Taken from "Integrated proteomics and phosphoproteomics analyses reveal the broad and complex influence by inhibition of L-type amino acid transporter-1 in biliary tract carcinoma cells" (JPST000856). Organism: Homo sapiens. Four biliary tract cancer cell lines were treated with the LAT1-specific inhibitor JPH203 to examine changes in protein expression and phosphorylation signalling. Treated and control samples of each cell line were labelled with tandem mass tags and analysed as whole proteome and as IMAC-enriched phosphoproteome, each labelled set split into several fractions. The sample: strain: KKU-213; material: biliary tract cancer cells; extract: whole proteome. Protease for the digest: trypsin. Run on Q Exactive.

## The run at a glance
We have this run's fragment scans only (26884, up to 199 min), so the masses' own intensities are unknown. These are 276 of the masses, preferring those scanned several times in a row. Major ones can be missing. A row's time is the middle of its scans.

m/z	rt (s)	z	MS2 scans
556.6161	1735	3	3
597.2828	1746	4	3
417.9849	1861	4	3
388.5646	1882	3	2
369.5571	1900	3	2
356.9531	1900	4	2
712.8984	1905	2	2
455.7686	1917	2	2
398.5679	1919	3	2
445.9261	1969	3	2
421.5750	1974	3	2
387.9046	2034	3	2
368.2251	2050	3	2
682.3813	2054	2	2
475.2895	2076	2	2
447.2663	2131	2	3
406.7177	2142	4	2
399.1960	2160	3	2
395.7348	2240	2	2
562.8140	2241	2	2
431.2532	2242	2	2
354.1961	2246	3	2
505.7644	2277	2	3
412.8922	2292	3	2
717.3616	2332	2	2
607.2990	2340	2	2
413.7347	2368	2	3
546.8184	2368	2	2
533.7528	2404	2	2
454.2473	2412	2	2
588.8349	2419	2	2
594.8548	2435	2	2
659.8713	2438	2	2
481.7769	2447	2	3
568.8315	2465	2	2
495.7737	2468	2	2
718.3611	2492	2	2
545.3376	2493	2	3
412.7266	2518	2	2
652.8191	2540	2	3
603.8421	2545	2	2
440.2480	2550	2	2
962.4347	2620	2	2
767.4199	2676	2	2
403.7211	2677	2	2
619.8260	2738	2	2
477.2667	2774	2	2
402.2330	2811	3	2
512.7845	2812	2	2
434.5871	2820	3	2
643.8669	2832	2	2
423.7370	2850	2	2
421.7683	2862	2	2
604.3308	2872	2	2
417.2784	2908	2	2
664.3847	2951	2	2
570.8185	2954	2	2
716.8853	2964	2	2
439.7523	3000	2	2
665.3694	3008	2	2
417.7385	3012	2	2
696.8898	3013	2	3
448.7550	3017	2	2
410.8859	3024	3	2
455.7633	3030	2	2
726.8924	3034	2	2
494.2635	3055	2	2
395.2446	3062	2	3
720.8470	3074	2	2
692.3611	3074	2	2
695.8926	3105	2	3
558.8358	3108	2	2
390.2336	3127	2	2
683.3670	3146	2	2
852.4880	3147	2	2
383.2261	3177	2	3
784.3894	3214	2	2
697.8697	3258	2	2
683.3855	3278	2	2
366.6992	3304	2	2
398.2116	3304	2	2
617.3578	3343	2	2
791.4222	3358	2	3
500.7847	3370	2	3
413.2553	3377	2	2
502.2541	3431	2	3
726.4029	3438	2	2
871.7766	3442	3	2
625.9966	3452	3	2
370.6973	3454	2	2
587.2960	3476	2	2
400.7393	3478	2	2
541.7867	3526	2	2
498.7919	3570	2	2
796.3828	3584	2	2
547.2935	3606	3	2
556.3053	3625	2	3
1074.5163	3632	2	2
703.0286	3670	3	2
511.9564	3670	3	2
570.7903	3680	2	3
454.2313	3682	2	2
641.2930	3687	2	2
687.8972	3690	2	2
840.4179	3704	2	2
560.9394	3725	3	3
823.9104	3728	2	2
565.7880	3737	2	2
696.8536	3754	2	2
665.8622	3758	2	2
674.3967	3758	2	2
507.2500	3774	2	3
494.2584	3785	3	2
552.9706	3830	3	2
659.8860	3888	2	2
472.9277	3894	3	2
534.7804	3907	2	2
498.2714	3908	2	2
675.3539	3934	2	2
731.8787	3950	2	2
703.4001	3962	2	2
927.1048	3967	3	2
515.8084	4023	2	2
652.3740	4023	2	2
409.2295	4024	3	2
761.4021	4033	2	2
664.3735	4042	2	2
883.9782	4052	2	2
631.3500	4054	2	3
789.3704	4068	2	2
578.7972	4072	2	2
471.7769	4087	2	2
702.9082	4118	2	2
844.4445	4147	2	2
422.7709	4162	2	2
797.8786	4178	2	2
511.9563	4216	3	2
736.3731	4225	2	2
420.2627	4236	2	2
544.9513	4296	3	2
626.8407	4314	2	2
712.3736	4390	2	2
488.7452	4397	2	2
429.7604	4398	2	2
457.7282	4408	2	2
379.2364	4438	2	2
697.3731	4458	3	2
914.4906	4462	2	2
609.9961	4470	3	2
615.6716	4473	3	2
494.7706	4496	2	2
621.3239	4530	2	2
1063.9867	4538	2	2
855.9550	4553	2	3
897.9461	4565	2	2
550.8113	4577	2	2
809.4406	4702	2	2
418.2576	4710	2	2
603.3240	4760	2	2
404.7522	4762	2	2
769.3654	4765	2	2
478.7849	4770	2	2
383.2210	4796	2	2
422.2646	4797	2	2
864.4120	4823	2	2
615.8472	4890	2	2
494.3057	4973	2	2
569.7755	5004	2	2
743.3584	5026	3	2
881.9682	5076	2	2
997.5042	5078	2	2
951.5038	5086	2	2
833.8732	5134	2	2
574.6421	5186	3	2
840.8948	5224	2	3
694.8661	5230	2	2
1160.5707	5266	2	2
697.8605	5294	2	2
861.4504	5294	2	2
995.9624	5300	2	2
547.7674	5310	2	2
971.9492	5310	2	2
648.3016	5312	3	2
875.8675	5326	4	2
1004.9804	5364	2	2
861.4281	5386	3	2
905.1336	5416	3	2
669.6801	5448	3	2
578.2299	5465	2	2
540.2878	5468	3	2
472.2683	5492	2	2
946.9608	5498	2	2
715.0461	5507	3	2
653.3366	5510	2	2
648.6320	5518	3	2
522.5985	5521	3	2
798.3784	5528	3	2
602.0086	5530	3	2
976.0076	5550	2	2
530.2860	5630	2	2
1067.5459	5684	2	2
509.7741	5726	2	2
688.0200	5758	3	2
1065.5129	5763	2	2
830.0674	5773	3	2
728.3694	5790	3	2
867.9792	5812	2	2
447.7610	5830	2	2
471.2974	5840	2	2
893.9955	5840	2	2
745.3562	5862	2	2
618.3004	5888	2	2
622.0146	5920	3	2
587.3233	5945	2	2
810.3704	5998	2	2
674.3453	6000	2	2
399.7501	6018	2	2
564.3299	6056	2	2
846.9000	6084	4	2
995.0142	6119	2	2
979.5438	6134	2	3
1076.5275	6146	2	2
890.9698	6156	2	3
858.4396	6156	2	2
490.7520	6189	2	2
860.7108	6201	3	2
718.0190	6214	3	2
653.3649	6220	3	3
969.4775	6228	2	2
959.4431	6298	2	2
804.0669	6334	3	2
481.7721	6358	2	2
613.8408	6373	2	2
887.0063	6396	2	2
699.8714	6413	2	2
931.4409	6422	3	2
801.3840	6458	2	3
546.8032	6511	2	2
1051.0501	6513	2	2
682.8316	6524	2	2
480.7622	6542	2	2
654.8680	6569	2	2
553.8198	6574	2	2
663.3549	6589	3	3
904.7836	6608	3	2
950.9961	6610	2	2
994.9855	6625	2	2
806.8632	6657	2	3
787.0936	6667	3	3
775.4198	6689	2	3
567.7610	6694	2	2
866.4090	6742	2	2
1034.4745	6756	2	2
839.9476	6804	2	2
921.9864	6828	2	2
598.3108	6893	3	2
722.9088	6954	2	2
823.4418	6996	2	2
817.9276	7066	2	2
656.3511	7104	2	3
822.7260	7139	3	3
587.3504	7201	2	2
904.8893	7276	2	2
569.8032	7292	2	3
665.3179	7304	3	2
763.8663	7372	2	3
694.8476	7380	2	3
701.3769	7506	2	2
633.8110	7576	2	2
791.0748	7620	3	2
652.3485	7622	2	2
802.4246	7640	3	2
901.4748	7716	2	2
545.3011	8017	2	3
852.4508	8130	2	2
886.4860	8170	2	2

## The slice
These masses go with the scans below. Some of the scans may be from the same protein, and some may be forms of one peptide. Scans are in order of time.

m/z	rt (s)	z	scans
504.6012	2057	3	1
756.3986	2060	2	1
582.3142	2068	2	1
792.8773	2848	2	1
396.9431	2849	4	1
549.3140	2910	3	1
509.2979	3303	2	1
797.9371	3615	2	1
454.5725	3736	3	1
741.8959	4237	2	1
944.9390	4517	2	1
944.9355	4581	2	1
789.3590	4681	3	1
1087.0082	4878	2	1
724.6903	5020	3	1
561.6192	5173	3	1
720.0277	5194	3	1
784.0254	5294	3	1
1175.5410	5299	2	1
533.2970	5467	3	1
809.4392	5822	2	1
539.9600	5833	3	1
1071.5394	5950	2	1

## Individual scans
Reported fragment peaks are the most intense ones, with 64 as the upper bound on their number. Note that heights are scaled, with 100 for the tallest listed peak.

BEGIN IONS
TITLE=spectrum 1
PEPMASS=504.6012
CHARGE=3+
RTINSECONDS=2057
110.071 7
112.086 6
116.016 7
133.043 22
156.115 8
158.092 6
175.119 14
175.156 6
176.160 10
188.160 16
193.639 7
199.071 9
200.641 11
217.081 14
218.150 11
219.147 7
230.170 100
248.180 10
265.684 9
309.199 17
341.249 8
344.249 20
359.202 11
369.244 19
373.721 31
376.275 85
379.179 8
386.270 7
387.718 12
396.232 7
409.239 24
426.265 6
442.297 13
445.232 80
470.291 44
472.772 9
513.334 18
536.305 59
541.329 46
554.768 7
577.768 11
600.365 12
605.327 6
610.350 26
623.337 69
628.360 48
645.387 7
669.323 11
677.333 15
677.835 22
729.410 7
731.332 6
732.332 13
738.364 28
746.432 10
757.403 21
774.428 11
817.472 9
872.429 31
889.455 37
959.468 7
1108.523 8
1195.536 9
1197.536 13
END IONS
Interpretation: [TMT6plex]-RTASEDSC[Carbamidomethyl]K[TMT6plex]
Conf.: secure, 99%
From: Desmoplakin (DSP, P15924)
Peak labels: tag ion 230.170 | y1 376.275 | b6 2+ 445.232 | y3 623.337 | y2 536.305 | b4-NH3 628.360 | b3-NH3 541.329 | b2-NH3 470.291 | b6 889.455 | b6-NH3 872.429 | y4 738.364 | Imm-C(cam) 133.043 | b5-NH3 757.403 | internal-SE 217.081 | b5 2+ 387.718 | b5 774.428 | a5 746.432 | internal-SE-H2O 199.071 | b1 386.270 | b1 2+ 193.639 | b4 645.387 | b7-NH3 959.468 | Imm-R-NH3 112.086 | y3-H2O 605.327

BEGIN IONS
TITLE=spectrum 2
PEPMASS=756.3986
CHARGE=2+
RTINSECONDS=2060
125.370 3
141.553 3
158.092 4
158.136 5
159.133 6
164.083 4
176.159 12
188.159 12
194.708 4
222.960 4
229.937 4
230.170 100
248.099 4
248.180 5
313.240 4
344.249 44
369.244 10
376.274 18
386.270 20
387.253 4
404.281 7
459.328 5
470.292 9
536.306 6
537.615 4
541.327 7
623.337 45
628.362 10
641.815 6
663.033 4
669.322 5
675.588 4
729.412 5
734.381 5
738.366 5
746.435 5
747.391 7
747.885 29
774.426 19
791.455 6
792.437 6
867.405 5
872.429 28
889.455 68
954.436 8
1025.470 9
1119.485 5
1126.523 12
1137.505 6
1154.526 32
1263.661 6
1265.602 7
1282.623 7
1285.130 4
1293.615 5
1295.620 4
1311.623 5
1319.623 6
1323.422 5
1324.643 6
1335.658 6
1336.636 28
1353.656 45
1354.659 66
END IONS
Same neutral mass as scan 1, at another charge and at about the same time. Shared peaks include that scan's b1, b5, b6, y1, y2, y3 and y4.
Interpretation: [TMT6plex]-RTASEDSC[Carbamidomethyl]K[TMT6plex]
Conf.: secure, 99%
From: Desmoplakin (DSP, P15924)
Peak labels: tag ion 230.170 | b6 889.455 | y3 623.337 | parent-NH3 2+ 747.885 | b6-NH3 872.429 | b1 386.270 | b5 774.426 | y1 376.274 | y8 1126.523 | b4-NH3 628.362 | b2-NH3 470.292 | y7 1025.470 | y6 954.436 | parent-H2O 2+ 747.391 | b3-NH3 541.327 | y2 536.306 | a5 746.435 | y4 738.366 | a2 459.328 | b8-NH3 1119.485 | y5 867.405

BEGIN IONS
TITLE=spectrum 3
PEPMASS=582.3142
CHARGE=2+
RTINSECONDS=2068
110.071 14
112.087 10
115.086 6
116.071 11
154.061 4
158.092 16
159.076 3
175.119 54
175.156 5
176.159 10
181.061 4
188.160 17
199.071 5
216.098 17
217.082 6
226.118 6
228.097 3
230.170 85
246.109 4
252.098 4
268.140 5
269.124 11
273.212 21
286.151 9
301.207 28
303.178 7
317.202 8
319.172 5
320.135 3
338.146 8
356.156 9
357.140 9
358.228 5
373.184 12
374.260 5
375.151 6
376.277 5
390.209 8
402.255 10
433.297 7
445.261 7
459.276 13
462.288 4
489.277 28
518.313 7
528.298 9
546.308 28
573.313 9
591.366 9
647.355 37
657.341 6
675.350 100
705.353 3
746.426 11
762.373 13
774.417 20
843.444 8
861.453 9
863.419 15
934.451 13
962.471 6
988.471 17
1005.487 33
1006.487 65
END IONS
Interpretation: [TMT6plex]-ATGSEVSQR
Conf.: secure, 99%
From: Desmoplakin (DSP, P15924)
Peak labels: b5 675.350 | tag ion 230.170 | y1 175.119 | a5 647.355 | b4 546.308 | b1 301.207 | y4 489.277 | a1 273.212 | b6 774.417 | internal-SQ 216.098 | y1-NH3 158.092 | y8 863.419 | b3 459.276 | y7 762.373 | y3-NH3 373.184 | a6 746.426 | b2 402.255 | Imm-R-NH3 112.087 | y2-NH3 286.151 | b4-H2O 528.298 | b7 861.453 | parent-H2O 2+ 573.313 | b7-H2O 843.444 | y3 390.209 | a4 518.313 | y2 303.178 | internal-TGSE 375.151 | b5-H2O 657.341 | internal-SE 217.082 | a2 374.260 | internal-SE-H2O 199.071 | internal-TGS 246.109 | internal-TGS-H2O 228.097 | internal-TG 159.076 | y6 705.353

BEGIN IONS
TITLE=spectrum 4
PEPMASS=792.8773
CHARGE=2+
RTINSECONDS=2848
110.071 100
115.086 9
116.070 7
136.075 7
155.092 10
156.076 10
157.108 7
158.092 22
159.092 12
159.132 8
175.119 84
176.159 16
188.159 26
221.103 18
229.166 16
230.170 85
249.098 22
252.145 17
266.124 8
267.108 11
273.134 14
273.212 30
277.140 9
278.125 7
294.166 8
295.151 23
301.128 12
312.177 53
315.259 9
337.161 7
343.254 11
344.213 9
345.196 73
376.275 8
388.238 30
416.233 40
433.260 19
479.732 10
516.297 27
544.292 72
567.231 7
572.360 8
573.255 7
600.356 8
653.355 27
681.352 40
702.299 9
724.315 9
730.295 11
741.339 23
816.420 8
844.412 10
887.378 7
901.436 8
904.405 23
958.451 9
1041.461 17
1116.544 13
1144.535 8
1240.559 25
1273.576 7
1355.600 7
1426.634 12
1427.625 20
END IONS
Interpretation: [TMT6plex]-DAQHYGGWEHR
Conf.: secure, 99%
From: Neutral alpha-glucosidase AB (GANAB, Q14697)
Peak labels: Imm-H 110.071 | tag ion 230.170 | y1 175.119 | b1 345.196 | b3 544.292 | y2 312.177 | b4 681.352 | b2 416.233 | a2 388.238 | a4 653.355 | a3 516.297 | y10 1240.559 | y7 904.405 | y6 741.339 | y2-NH3 295.151 | y1-NH3 158.092 | internal-EH-H2O 249.098 | y8 1041.461 | internal-HY-CO 273.134 | a8 1116.544 | Imm-W 159.092 | internal-HY 301.128 | internal-EH 267.108 | b5 844.412 | b7 2+ 479.732 | b7 958.451 | y6-NH3 724.315 | a5 816.420 | b8 1144.535 | b6 901.436 | y2-H2O 294.166 | internal-QH 266.124 | internal-AQH 337.161 | y1-H2O 157.108 | y7-NH3 887.378 | Imm-Y 136.075 | b9 1273.576

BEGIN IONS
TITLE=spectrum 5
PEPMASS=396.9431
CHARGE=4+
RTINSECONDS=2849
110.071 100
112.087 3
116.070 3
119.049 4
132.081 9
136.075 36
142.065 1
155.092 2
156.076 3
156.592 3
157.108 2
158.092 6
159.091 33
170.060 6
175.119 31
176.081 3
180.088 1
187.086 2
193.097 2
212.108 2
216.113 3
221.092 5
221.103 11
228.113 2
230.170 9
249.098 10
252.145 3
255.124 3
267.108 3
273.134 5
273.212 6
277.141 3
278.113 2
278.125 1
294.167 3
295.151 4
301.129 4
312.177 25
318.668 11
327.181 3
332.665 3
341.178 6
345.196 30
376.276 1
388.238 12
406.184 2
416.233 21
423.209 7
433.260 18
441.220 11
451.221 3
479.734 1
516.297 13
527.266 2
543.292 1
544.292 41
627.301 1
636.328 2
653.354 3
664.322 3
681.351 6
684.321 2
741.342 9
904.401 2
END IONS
The same neutral mass as scan 4, at another charge and at about the same time. Shared peaks include scan 4's b2, b3, b4, b7 2+, y1, y2, y6 and y7.
Interpretation: [TMT6plex]-DAQHYGGWEHR
Conf.: secure, 99%
From: Neutral alpha-glucosidase AB (GANAB, Q14697)
Peak labels: Imm-H 110.071 | b3 544.292 | Imm-Y 136.075 | Imm-W 159.091 | y1 175.119 | b1 345.196 | y2 312.177 | b2 416.233 | a3 516.297 | a2 388.238 | y3 441.220 | internal-EH-H2O 249.098 | y6 741.342 | tag ion 230.170 | y3-H2O 423.209 | b4 681.351 | b4 2+ 341.178 | y1-NH3 158.092 | internal-HY-CO 273.134 | internal-YG 221.092 | y2-NH3 295.151 | internal-HY 301.129 | y2 2+ 156.592 | y2-H2O 294.167 | b6 2+ 451.221 | internal-EH 267.108 | b4-NH3 664.322 | a4 653.354 | Imm-R-NH3 112.087 | b4-NH3 2+ 332.665 | y7 904.401 | y1-H2O 157.108 | y3-H2O 2+ 212.108 | internal-YG-CO 193.097 | internal-YGG 278.113 | b3-NH3 527.266 | y5 684.321 | b7 2+ 479.734 | y4 627.301

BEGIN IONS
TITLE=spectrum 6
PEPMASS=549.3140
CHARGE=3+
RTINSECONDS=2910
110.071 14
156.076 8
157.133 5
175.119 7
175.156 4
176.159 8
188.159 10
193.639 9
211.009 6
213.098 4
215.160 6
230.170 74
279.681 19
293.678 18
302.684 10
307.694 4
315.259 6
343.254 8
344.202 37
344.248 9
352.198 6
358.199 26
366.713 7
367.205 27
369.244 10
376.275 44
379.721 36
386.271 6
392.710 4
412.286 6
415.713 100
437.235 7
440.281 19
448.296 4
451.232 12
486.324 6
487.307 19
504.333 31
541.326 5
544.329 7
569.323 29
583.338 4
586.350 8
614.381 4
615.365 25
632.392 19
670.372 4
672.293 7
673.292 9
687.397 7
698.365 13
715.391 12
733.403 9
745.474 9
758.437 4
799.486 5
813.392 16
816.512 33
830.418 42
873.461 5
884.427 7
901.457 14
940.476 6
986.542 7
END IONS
Interpretation: [TMT6plex]-RAEEN[Deamidated]ALQQK[TMT6plex]
Conf.: secure, 99%
From: Desmoplakin (DSP, P15924)
Peak labels: b5 2+ 415.713 | tag ion 230.170 | y1 376.275 | b5 830.418 | y5 816.512 | y2 504.333 | b3-NH3 569.323 | b4 2+ 358.199 | y3-NH3 615.365 | y2-NH3 487.307 | y3 632.392 | b2-NH3 440.281 | b3 2+ 293.678 | b5-NH3 813.392 | b6 901.457 | b4-NH3 698.365 | b4 715.391 | b6 2+ 451.232 | y4 745.474 | b1 2+ 193.639 | b3 586.350 | b6-NH3 884.427 | a4 687.397 | b1 386.271 | y2-H2O 486.324 | a6 873.461 | y5-NH3 799.486 | y3-H2O 614.381

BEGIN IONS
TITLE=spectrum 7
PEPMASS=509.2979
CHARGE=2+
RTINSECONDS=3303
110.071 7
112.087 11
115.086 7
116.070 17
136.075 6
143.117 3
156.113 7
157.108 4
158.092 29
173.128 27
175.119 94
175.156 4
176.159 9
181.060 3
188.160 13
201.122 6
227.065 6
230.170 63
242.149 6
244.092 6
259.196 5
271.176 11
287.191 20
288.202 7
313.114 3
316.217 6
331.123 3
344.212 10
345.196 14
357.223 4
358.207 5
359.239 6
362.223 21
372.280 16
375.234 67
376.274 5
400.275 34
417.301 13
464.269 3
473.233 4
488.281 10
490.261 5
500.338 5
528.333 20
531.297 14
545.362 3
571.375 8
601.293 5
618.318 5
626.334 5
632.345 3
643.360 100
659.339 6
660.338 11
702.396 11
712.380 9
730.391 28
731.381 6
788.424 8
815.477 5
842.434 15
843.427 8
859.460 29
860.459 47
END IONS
Interpretation: [TMT6plex]-GLQDSIR
Conf.: secure, 99%
From: Desmoplakin (DSP, P15924)
Peak labels: b4 643.360 | y1 175.119 | y3 375.234 | tag ion 230.170 | b2 400.275 | y1-NH3 158.092 | b5 730.391 | internal-SI-CO 173.128 | b1 287.191 | b3 528.333 | a2 372.280 | Imm-R-NH3 112.087 | a5 702.396 | y2-NH3 271.176 | b5-H2O 712.380 | y2 288.202 | internal-SI 201.122 | internal-LQ 242.149 | internal-QD 244.092 | a1 259.196 | a3 500.338 | y5 618.318 | b4-NH3 626.334 | y4 490.261 | y3-NH3 358.207 | y5-NH3 601.293 | y3-H2O 357.223 | y1-H2O 157.108 | y4-NH3 473.233 | internal-QDS-H2O 313.114 | internal-QDS 331.123

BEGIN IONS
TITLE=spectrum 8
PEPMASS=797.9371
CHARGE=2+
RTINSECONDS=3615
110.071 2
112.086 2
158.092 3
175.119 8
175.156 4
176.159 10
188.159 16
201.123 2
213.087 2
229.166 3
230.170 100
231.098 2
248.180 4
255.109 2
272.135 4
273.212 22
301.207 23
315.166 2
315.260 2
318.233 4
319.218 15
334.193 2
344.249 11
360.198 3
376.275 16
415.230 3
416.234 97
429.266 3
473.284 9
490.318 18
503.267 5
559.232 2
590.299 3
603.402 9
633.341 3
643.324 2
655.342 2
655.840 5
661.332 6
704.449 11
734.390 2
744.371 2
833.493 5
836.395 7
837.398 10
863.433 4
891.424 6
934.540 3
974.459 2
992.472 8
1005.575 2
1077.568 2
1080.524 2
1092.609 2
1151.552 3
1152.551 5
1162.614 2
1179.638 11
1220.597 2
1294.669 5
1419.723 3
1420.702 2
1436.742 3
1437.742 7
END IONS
Interpretation: [TMT6plex]-AN[Deamidated]SSATETINK[TMT6plex]
Conf.: secure, 99%
From: Desmoplakin (DSP, P15924)
Peak labels: tag ion 230.170 | b2 416.234 | b1 301.207 | a1 273.212 | y2 490.318 | y1 376.275 | y9 1179.638 | y4 704.449 | y3 603.402 | b8 992.472 | b7 891.424 | b5 661.332 | b3 503.267 | y10 1294.669 | y5 833.493 | a7 863.433 | b4 590.299 | y6 934.540 | a5 633.341 | internal-TE-H2O 213.087 | b6-H2O 744.371 | y8 1092.609 | y9-NH3 1162.614 | internal-TE 231.098 | b5-H2O 643.324 | b8-H2O 974.459 | y7 1005.575

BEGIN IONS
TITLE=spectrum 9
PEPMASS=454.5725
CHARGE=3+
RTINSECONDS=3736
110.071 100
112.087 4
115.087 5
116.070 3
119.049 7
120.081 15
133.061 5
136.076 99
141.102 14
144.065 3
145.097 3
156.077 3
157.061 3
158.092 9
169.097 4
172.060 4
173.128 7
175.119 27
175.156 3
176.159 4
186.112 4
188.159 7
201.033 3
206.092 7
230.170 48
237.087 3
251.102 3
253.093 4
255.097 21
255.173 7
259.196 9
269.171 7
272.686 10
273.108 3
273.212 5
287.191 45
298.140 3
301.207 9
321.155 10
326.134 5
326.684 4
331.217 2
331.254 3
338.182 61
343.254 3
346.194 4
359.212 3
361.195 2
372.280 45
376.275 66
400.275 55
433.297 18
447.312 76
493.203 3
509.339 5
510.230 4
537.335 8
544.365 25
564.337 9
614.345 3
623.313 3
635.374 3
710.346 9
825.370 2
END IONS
Interpretation: [TMT6plex]-GIHN[Deamidated]SIGDYR
Conf.: secure, 99%
From: Desmoplakin (DSP, P15924)
Peak labels: Imm-H 110.071 | Imm-Y 136.076 | y2 338.182 | b2 400.275 | tag ion 230.170 | a2 372.280 | b1 287.191 | y1 175.119 | y2-NH3 321.155 | y1-NH3 158.092 | y6 710.346 | a1 259.196 | b3 537.335 | b3 2+ 269.171 | a3 509.339 | internal-HN[Deamidated] 253.093 | Imm-R-NH3 112.087 | y4 510.230 | b4 2+ 326.684 | y4-NH3 493.203 | y5 623.313 | y7 825.370 | b5-H2O 2+ 361.195

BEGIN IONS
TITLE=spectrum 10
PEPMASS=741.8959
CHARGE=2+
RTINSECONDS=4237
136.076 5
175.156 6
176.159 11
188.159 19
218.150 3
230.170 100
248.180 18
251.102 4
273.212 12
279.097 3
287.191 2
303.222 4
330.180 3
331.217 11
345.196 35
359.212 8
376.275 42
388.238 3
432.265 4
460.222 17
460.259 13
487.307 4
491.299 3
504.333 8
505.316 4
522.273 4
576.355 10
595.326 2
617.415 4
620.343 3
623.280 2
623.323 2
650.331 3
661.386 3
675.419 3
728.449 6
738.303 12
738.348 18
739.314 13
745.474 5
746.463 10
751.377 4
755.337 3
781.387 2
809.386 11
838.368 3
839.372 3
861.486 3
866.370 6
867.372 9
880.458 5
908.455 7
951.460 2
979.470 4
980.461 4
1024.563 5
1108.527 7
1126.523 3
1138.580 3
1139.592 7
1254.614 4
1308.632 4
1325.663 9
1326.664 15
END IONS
Interpretation: [TMT6plex]-N[Deamidated]DYDQLQK[TMT6plex]
Conf.: secure, 99%
From: Desmoplakin (DSP, P15924)
Peak labels: tag ion 230.170 | y1 376.275 | b1 345.196 | b2 460.222 | b4 738.303 | y2 504.333 | b5 866.370 | y4-NH3 728.449 | y4 745.474 | Imm-Y 136.076 | y2-NH3 487.307 | y3 617.415 | y7 1138.580 | b3 623.280

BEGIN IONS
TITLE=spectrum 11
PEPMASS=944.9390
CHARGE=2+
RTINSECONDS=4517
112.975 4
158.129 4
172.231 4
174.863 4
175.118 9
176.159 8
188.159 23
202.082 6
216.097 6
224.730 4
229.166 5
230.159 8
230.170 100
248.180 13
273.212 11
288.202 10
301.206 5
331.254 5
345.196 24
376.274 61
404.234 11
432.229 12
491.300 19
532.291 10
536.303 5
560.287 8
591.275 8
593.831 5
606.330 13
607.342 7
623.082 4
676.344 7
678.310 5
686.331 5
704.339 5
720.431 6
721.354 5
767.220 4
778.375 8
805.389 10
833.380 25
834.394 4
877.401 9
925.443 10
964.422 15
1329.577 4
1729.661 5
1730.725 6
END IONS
Interpretation: [TMT6plex]-N[Deamidated]SQGSEMFGDDDK[TMT6plex]
Conf.: secure, 99%
From: Desmoplakin (DSP, P15924)
Peak labels: tag ion 230.170 | y1 376.274 | b6 833.380 | b1 345.196 | y2 491.300 | b7 964.422 | y3 606.330 | b2 432.229 | a2 404.234 | a3 532.291 | y6 925.443 | a6 805.389 | y5 778.375 | b3 560.287 | a5 676.344 | internal-SQ 216.097 | b5 704.339 | y4 721.354 | b5-H2O 686.331 | y10 1329.577

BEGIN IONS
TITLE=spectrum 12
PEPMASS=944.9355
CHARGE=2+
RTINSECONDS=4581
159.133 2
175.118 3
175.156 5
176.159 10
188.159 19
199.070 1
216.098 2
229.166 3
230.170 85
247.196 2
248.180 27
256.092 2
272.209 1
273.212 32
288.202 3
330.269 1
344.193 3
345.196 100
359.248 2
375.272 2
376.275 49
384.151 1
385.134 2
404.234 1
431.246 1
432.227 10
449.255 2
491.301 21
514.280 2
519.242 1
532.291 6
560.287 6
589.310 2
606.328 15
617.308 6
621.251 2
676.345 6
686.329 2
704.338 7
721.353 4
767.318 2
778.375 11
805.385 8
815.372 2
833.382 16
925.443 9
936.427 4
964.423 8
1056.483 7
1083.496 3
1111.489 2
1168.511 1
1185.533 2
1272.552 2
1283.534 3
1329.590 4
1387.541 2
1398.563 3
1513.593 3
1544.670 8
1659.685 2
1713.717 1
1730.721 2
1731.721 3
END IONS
The same precursor as scan 11. Recurring here: scan 11's b7, y1, y2, y3, y4, y5, y6 and y10.
Interpretation: [TMT6plex]-N[Deamidated]SQGSEMFGDDDK[TMT6plex]
Conf.: secure, 99%
From: Desmoplakin (DSP, P15924)
Peak labels: b1 345.196 | tag ion 230.170 | y1 376.275 | y2 491.301 | b6 833.382 | y3 606.328 | y5 778.375 | b2 432.227 | y6 925.443 | b7 964.423 | y12 1544.670 | a6 805.385 | b5 704.338 | y7 1056.483 | a5 676.345 | b3 560.287 | a3 532.291 | b4 617.308 | parent-NH3 2+ 936.427 | y4 721.353 | y10 1329.590 | b12 1513.593 | b10 1283.534 | a8 1083.496 | b11 1398.563 | b8 1111.489 | a4 589.310 | y1-NH3 359.248 | b6-H2O 815.372 | y9 1272.552 | b5-H2O 686.329 | y8 1185.533 | internal-SQ 216.098 | b9 1168.511 | a2 404.234

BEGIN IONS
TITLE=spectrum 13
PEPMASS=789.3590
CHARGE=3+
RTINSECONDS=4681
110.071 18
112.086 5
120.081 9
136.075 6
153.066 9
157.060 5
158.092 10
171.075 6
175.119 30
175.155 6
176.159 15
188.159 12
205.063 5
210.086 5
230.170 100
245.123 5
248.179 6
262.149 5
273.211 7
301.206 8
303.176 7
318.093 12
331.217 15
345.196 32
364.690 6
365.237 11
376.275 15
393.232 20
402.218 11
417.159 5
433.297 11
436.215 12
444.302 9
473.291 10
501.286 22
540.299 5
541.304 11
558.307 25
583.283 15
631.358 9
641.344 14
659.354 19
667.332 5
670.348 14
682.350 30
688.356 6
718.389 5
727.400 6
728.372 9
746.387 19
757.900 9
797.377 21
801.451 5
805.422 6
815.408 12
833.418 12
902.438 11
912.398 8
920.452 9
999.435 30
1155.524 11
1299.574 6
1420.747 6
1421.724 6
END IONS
Interpretation: [TMT6plex]-N[Deamidated]GVGTSSSM[Oxidation]GSGVSDDVFSSSR
Conf.: secure, 99%
From: Desmoplakin (DSP, P15924)
Peak labels: tag ion 230.170 | b1 345.196 | y9 999.435 | y6 682.350 | y1 175.119 | b4 558.307 | b3 501.286 | y7 797.377 | b5 659.354 | b6 746.387 | y5 583.283 | b5-H2O 641.344 | b7-H2O 815.408 | b7 833.418 | y4 436.215 | internal-SDD 318.093 | y11 1155.524 | b2 402.218 | b8-H2O 902.438 | y1-NH3 158.092 | a3 473.291 | a5 631.358 | b8 920.452 | Imm-F 120.081 | b6-H2O 728.372 | y8 912.398 | y13 1299.574 | a7 805.422 | b4-H2O 540.299 | internal-VSDD 417.159 | y2 262.149 | Imm-R-NH3 112.086 | a6 718.389 | internal-M[Oxidation]G 205.063 | y2-NH3 245.123

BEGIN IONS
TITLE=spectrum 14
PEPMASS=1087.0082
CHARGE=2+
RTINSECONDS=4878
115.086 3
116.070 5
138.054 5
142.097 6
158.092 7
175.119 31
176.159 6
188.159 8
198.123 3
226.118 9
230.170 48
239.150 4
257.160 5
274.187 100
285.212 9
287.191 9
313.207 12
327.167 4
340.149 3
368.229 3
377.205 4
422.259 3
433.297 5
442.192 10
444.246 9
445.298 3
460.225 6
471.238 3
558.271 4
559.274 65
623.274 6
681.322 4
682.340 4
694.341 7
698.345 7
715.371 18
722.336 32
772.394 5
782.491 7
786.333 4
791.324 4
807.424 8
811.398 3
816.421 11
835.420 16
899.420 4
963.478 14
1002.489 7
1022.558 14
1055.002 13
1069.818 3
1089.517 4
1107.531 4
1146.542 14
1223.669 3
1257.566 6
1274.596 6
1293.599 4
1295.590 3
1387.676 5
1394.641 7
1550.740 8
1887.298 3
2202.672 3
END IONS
Interpretation: [TMT6plex]-M[Oxidation]MDYLQGSGETPQTDVR
Conf.: probable, 95%
From: Neutral alpha-glucosidase AB (GANAB, Q14697)
Peak labels: y2 274.187 | b3-CH4SO 559.274 | tag ion 230.170 | b4-CH4SO 722.336 | y1 175.119 | y6 715.371 | b5-CH4SO 835.420 | b6-CH4SO 963.478 | y11 1146.542 | parent-CH4SO 2+ 1055.002 | y7 816.421 | internal-PQTD 442.192 | b2-CH4SO 444.246 | y14 1550.740 | y1-NH3 158.092 | y9 1002.489 | b11-CH4SO 1394.641 | y6-NH3 698.345 | y13 2+ 694.341 | b3 623.274 | y12 1274.596 | y12-NH3 1257.566 | y2-NH3 257.160 | y13 1387.676 | internal-TPQ 327.167 | b8-CH4SO 1107.531 | b10-CH4SO 1293.599 | y10 1089.517 | b1 377.205 | b5 899.420 | b4 786.333

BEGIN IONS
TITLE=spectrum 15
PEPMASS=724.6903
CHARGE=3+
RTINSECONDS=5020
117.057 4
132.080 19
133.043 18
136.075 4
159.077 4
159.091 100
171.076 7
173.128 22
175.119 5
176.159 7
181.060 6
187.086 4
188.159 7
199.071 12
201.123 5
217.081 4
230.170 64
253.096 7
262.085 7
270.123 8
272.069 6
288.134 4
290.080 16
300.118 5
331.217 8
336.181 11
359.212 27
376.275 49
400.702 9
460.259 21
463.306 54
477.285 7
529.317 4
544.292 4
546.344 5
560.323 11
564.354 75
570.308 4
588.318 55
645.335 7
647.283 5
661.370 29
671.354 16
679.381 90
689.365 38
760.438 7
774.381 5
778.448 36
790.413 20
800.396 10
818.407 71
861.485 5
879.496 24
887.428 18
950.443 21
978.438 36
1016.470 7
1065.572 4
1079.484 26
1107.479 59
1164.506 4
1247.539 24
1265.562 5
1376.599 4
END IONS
Interpretation: [TMT6plex]-ETQTEC[Carbamidomethyl]EWTVDTSK[TMT6plex]
Conf.: secure, 99%
From: Desmoplakin (DSP, P15924)
Peak labels: Imm-W 159.091 | y4 679.381 | y3 564.354 | b5 818.407 | tag ion 230.170 | b7 1107.479 | b3 588.318 | y2 463.306 | y1 376.275 | b4 689.365 | y5 778.448 | b6 978.438 | y4-H2O 661.370 | b1 359.212 | a7 1079.484 | y6 879.496 | internal-TV-CO 173.128 | b2 460.259 | a6 950.443 | a5 790.413 | Imm-C(cam) 133.043 | b4-H2O 671.354 | internal-EC[Carbamidomethyl] 290.080 | internal-DT-H2O 199.071 | a3 560.323 | b5-H2O 800.396 | a1 331.217 | internal-WT-H2O 270.123 | y5-H2O 760.438 | internal-EC[Carbamidomethyl]-CO 262.085 | internal-EC[Carbamidomethyl]-H2O 272.069 | internal-TV 201.123 | y3-H2O 546.344 | y6-H2O 861.485 | b3-H2O 570.308 | internal-WT 288.134 | y7 1065.572 | b9-H2O 1376.599 | internal-DT 217.081

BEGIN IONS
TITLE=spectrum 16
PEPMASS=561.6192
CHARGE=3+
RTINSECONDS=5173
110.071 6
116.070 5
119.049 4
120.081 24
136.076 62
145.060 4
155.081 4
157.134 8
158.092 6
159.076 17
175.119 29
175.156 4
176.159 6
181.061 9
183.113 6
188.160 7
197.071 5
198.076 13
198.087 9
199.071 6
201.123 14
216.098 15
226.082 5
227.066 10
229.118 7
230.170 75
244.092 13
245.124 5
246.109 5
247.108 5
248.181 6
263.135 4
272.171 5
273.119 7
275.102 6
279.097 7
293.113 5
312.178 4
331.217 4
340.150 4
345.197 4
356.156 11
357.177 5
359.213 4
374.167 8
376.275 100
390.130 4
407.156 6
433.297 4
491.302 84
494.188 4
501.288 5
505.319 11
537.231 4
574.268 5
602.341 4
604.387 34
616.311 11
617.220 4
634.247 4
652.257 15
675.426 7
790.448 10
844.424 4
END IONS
Interpretation: TGSQYDIQDAIDK[TMT6plex]
Conf.: secure, 99%
From: Desmoplakin (DSP, P15924)
Peak labels: y1 376.275 | y2 491.302 | tag ion 230.170 | Imm-Y 136.076 | y3 604.387 | b2 159.076 | b6 652.257 | internal-SQ 216.098 | internal-DI-CO 201.123 | internal-QD 244.092 | b4-H2O 356.156 | y5 790.448 | internal-SQ-H2O 198.087 | b4 374.167 | internal-DI 229.118 | internal-GSQ 273.119 | y4 675.426 | internal-YD 279.097 | internal-QYD 407.156 | internal-DIQ 357.177 | b3 246.109 | b6-H2O 634.247 | internal-GS 145.060 | b5 537.231 | internal-SQYD 494.188

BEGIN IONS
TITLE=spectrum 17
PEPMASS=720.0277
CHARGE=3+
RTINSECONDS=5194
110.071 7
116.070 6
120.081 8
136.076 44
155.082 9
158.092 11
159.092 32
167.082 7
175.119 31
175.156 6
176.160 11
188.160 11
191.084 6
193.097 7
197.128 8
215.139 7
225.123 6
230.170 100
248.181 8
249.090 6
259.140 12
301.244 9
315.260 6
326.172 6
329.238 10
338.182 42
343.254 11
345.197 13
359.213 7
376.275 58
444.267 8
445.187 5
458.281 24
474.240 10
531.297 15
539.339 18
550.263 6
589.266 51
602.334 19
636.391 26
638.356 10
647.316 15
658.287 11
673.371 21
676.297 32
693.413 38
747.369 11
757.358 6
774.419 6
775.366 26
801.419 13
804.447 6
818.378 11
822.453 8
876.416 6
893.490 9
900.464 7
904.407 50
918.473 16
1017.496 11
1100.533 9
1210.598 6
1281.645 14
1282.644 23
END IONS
Interpretation: [TMT6plex]-DEN[Deamidated]SVELTM[Oxidation]AEGPYK[TMT6plex]
Conf.: secure, 99%
From: Neutral alpha-glucosidase AB (GANAB, Q14697)
Peak labels: tag ion 230.170 | y1 376.275 | b3 589.266 | b6 904.407 | Imm-Y 136.076 | y4 693.413 | b4 676.297 | b5 775.366 | y3 636.391 | y2 539.339 | b1 345.197 | a5 747.369 | b4-H2O 658.287 | b7 1017.496 | b2 474.240 | internal-GP 155.082 | y6 893.490 | b8-H2O 1100.533 | y5 822.453 | internal-LT-H2O 197.128 | internal-LT 215.139 | b5-H2O 757.358 | a6 876.416 | internal-TM[Oxidation] 249.090 | y5-H2O 804.447

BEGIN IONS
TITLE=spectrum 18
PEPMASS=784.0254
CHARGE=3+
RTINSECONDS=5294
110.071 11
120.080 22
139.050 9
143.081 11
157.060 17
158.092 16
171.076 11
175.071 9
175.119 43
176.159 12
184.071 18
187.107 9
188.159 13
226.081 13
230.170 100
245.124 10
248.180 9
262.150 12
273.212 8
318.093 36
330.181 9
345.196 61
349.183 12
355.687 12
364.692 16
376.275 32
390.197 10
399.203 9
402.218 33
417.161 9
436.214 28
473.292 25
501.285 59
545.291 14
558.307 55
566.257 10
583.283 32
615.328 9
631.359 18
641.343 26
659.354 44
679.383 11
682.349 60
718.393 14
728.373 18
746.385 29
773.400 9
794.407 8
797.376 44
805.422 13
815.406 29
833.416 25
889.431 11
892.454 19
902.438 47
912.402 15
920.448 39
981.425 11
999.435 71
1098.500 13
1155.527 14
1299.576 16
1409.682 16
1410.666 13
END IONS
Relative to scan 13, this peptide measures about 16.00 Da lighter. The peaks in common include scan 13's y4, y5, y6, y7, y8, y9, y11 and y13.
Interpretation: [TMT6plex]-N[Deamidated]GVGTSSSMGSGVSDDVFSSSR
Conf.: secure, 99%
From: Desmoplakin (DSP, P15924)
Peak labels: tag ion 230.170 | y9 999.435 | b1 345.196 | y6 682.349 | b3 501.285 | b4 558.307 | b8-H2O 902.438 | b5 659.354 | y7 797.376 | y1 175.119 | b8 920.448 | internal-SDD 318.093 | b2 402.218 | y5 583.283 | b7-H2O 815.406 | b6 746.385 | y4 436.214 | b5-H2O 641.343 | b7 833.416 | a3 473.292 | Imm-F 120.080 | a8 892.454 | a5 631.359 | b6-H2O 728.373 | internal-SS-H2O 157.060 | y1-NH3 158.092 | y13 1299.576 | y8 912.402 | y11 1155.527 | a6 718.393 | y10 1098.500 | a7 805.422 | y2 262.150 | y3 349.183 | y9-H2O 981.425 | y2-NH3 245.124 | y5-NH3 566.257 | internal-VSDD 417.161 | internal-SS 175.071 | internal-VS 187.107

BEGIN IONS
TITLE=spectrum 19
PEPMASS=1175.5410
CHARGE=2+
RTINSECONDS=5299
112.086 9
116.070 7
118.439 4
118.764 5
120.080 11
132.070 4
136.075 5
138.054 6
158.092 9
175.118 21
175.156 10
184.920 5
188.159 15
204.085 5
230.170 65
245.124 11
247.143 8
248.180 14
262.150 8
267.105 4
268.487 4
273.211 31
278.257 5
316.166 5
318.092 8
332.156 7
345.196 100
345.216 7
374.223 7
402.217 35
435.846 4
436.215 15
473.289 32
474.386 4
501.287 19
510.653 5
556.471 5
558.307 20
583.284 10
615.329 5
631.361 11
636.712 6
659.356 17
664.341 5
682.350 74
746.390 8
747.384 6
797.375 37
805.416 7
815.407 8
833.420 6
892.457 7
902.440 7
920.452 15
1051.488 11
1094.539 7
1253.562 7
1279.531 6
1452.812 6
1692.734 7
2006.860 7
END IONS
Same neutral mass as scan 18, at another charge and at about the same time. Recurring here: scan 18's b7, b8, y1, y2, y4, y5, y6 and y7.
Interpretation: [TMT6plex]-N[Deamidated]GVGTSSSMGSGVSDDVFSSSR
Conf.: secure, 99%
From: Desmoplakin (DSP, P15924)
Peak labels: b1 345.196 | y6 682.350 | tag ion 230.170 | y7 797.375 | b2 402.217 | a3 473.289 | y1 175.118 | b4 558.307 | b3 501.287 | b5 659.356 | b8 920.452 | y4 436.215 | Imm-F 120.080 | b9 1051.488 | a5 631.361 | y2-NH3 245.124 | y5 583.284 | Imm-R-NH3 112.086 | y1-NH3 158.092 | internal-SDD 318.092 | b6 746.390 | internal-VF 247.143 | b7-H2O 815.407 | y2 262.150 | y3-NH3 332.156 | a8 892.457 | a2 374.223 | b8-H2O 902.440 | b7 833.420 | y6-H2O 664.341

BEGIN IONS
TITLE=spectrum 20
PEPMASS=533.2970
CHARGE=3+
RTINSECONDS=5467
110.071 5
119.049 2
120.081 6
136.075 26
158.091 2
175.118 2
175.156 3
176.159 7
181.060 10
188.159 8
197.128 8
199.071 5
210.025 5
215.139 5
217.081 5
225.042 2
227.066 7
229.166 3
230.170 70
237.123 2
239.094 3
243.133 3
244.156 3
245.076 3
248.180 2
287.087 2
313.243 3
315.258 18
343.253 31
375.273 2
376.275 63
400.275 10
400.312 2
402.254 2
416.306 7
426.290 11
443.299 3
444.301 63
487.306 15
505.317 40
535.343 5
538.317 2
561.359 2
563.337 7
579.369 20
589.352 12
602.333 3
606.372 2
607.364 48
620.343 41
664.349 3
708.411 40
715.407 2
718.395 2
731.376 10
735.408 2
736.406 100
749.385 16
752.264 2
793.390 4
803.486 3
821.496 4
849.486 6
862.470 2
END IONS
Interpretation: [TMT6plex]-LTYEIEDEK[TMT6plex]
Conf.: secure, 99%
From: Desmoplakin (DSP, P15924)
Peak labels: b4 736.406 | tag ion 230.170 | b2 444.301 | y1 376.275 | b3 607.364 | y3 620.343 | y2 505.317 | a4 708.411 | b1 343.253 | Imm-Y 136.075 | a3 579.369 | a1 315.258 | y4 749.385 | y2-H2O 487.306 | b3-H2O 589.352 | b2-H2O 426.290 | y4-H2O 731.376 | internal-ED-H2O 227.066 | a2 416.306 | b5 849.486 | internal-ED-CO 217.081 | internal-EI-CO 215.139 | a5 821.496 | y3-H2O 602.333 | internal-EI 243.133 | internal-ED 245.076 | y2-H2O 2+ 244.156 | b4-H2O 718.395 | y5 862.470

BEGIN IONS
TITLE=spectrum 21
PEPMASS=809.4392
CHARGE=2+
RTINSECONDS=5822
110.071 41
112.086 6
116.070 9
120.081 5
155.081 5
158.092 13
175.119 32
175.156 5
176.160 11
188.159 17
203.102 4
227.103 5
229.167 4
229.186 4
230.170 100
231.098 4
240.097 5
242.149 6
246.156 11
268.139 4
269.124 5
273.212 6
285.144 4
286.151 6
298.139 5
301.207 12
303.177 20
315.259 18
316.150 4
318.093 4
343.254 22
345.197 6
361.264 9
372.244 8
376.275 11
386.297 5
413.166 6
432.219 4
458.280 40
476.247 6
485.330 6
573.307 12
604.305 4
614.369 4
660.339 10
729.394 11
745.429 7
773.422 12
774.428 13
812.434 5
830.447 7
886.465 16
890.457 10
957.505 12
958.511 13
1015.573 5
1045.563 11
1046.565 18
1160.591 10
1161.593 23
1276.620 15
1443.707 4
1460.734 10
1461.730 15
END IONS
Interpretation: [TMT6plex]-LN[Deamidated]DSILQATEQR
Conf.: secure, 99%
From: Desmoplakin (DSP, P15924)
Peak labels: tag ion 230.170 | b2 458.280 | y1 175.119 | b1 343.254 | y2 303.177 | a1 315.259 | y1-NH3 158.092 | b5 773.422 | b3 573.307 | y9 1045.563 | y10 1160.591 | b4 660.339 | a5 745.429 | y2-NH3 286.151 | Imm-R-NH3 112.086 | internal-DSI-H2O 298.139 | y5 604.305 | internal-DSI 316.150 | internal-N[Deamidated]DS 318.093 | y3 432.219

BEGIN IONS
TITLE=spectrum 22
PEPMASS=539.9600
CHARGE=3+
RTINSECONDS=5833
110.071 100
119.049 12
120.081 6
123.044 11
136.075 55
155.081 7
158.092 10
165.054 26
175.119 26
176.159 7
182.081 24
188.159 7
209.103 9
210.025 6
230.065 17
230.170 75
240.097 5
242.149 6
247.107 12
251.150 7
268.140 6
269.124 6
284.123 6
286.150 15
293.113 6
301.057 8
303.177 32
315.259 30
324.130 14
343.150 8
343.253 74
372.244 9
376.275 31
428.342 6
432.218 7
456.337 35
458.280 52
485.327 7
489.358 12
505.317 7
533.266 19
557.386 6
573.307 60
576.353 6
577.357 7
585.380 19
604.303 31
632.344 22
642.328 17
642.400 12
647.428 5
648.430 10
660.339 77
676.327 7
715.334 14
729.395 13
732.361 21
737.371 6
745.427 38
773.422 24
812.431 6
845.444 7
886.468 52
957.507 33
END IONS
Same neutral mass as scan 21, at another charge and at about the same time. The peaks in common include that scan's b2, b3, b4, b5, y1, y2, y3 and y5.
Interpretation: [TMT6plex]-LN[Deamidated]DSILQATEQR
Conf.: secure, 99%
From: Desmoplakin (DSP, P15924)
Peak labels: b4 660.339 | tag ion 230.170 | b1 343.253 | b3 573.307 | b2 458.280 | a5 745.427 | y2 303.177 | y5 604.303 | a1 315.259 | y1 175.119 | b5 773.422 | a4 632.344 | y6 732.361 | y4 533.266 | b4-H2O 642.328 | y2-NH3 286.150 | y6-NH3 715.334 | y1-NH3 158.092 | y7 845.444 | y3 432.218

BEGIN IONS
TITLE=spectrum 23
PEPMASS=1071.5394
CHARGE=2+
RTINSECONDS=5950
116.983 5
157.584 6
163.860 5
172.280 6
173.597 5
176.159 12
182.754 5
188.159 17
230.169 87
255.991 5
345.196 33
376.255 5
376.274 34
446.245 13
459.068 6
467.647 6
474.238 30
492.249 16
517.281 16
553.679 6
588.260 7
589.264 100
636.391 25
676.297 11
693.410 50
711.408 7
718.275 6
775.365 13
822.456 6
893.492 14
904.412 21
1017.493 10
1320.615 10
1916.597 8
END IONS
Relative to scan 17, the neutral mass is about 16.00 Da lighter. Recurring here: that scan's b5, b6, b7, y1, y3, y4, y5 and y6.
Interpretation: [TMT6plex]-DEN[Deamidated]SVELTMAEGPYK[TMT6plex]
Conf.: secure, 99%
From: Neutral alpha-glucosidase AB (GANAB, Q14697)
Peak labels: b3 589.264 | tag ion 230.169 | y4 693.410 | y1 376.274 | b1 345.196 | b2 474.238 | y3 636.391 | b6 904.412 | y6 893.492 | b5 775.365 | a2 446.245 | b4 676.297 | b7 1017.493 | b10 1320.615 | y5 822.456

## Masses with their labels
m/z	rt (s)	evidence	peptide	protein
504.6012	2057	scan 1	[TMT6plex]-RTASEDSC[Carbamidomethyl]K[TMT6plex]	DSP
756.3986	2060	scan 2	[TMT6plex]-RTASEDSC[Carbamidomethyl]K[TMT6plex]	DSP
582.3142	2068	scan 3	[TMT6plex]-ATGSEVSQR	DSP
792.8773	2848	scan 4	[TMT6plex]-DAQHYGGWEHR	GANAB
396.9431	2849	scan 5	[TMT6plex]-DAQHYGGWEHR	GANAB
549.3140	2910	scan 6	[TMT6plex]-RAEEN[Deamidated]ALQQK[TMT6plex]	DSP
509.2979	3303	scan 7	[TMT6plex]-GLQDSIR	DSP
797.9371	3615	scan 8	[TMT6plex]-AN[Deamidated]SSATETINK[TMT6plex]	DSP
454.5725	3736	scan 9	[TMT6plex]-GIHN[Deamidated]SIGDYR	DSP
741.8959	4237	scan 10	[TMT6plex]-N[Deamidated]DYDQLQK[TMT6plex]	DSP
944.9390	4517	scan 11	[TMT6plex]-N[Deamidated]SQGSEMFGDDDK[TMT6plex]	DSP
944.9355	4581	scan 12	[TMT6plex]-N[Deamidated]SQGSEMFGDDDK[TMT6plex]	DSP
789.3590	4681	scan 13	[TMT6plex]-N[Deamidated]GVGTSSSM[Oxidation]GSGVSDDVFSSSR	DSP
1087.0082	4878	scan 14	[TMT6plex]-M[Oxidation]MDYLQGSGETPQTDVR	GANAB
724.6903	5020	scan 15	[TMT6plex]-ETQTEC[Carbamidomethyl]EWTVDTSK[TMT6plex]	DSP
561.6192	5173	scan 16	TGSQYDIQDAIDK[TMT6plex]	DSP
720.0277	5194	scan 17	[TMT6plex]-DEN[Deamidated]SVELTM[Oxidation]AEGPYK[TMT6plex]	GANAB
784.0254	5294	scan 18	[TMT6plex]-N[Deamidated]GVGTSSSMGSGVSDDVFSSSR	DSP
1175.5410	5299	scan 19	[TMT6plex]-N[Deamidated]GVGTSSSMGSGVSDDVFSSSR	DSP
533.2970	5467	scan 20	[TMT6plex]-LTYEIEDEK[TMT6plex]	DSP
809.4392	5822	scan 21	[TMT6plex]-LN[Deamidated]DSILQATEQR	DSP
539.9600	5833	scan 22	[TMT6plex]-LN[Deamidated]DSILQATEQR	DSP
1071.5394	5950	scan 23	[TMT6plex]-DEN[Deamidated]SVELTMAEGPYK[TMT6plex]	GANAB

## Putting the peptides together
- Scans 1, 2, 3, 6, 7, 8, 9, 10, 11, 12, 13, 15, 16, 18, 19, 20, 21 and 22: 13 peptides of Desmoplakin (DSP, P15924). These scans cover residues 223-232, 394-400, 593-605, 1114-1122, 1137-1144, 1256-1267, 1269-1278, 1435-1443, 1517-1527, 1582-1590, 1952-1965, 2524-2536 and 2565-2586 of its 2871 residues.
- Scans 4, 5, 14, 17 and 23: 3 peptides of Neutral alpha-glucosidase AB (GANAB, Q14697). These scans cover residues 134-148, 338-354 and 559-569 of its 944 residues.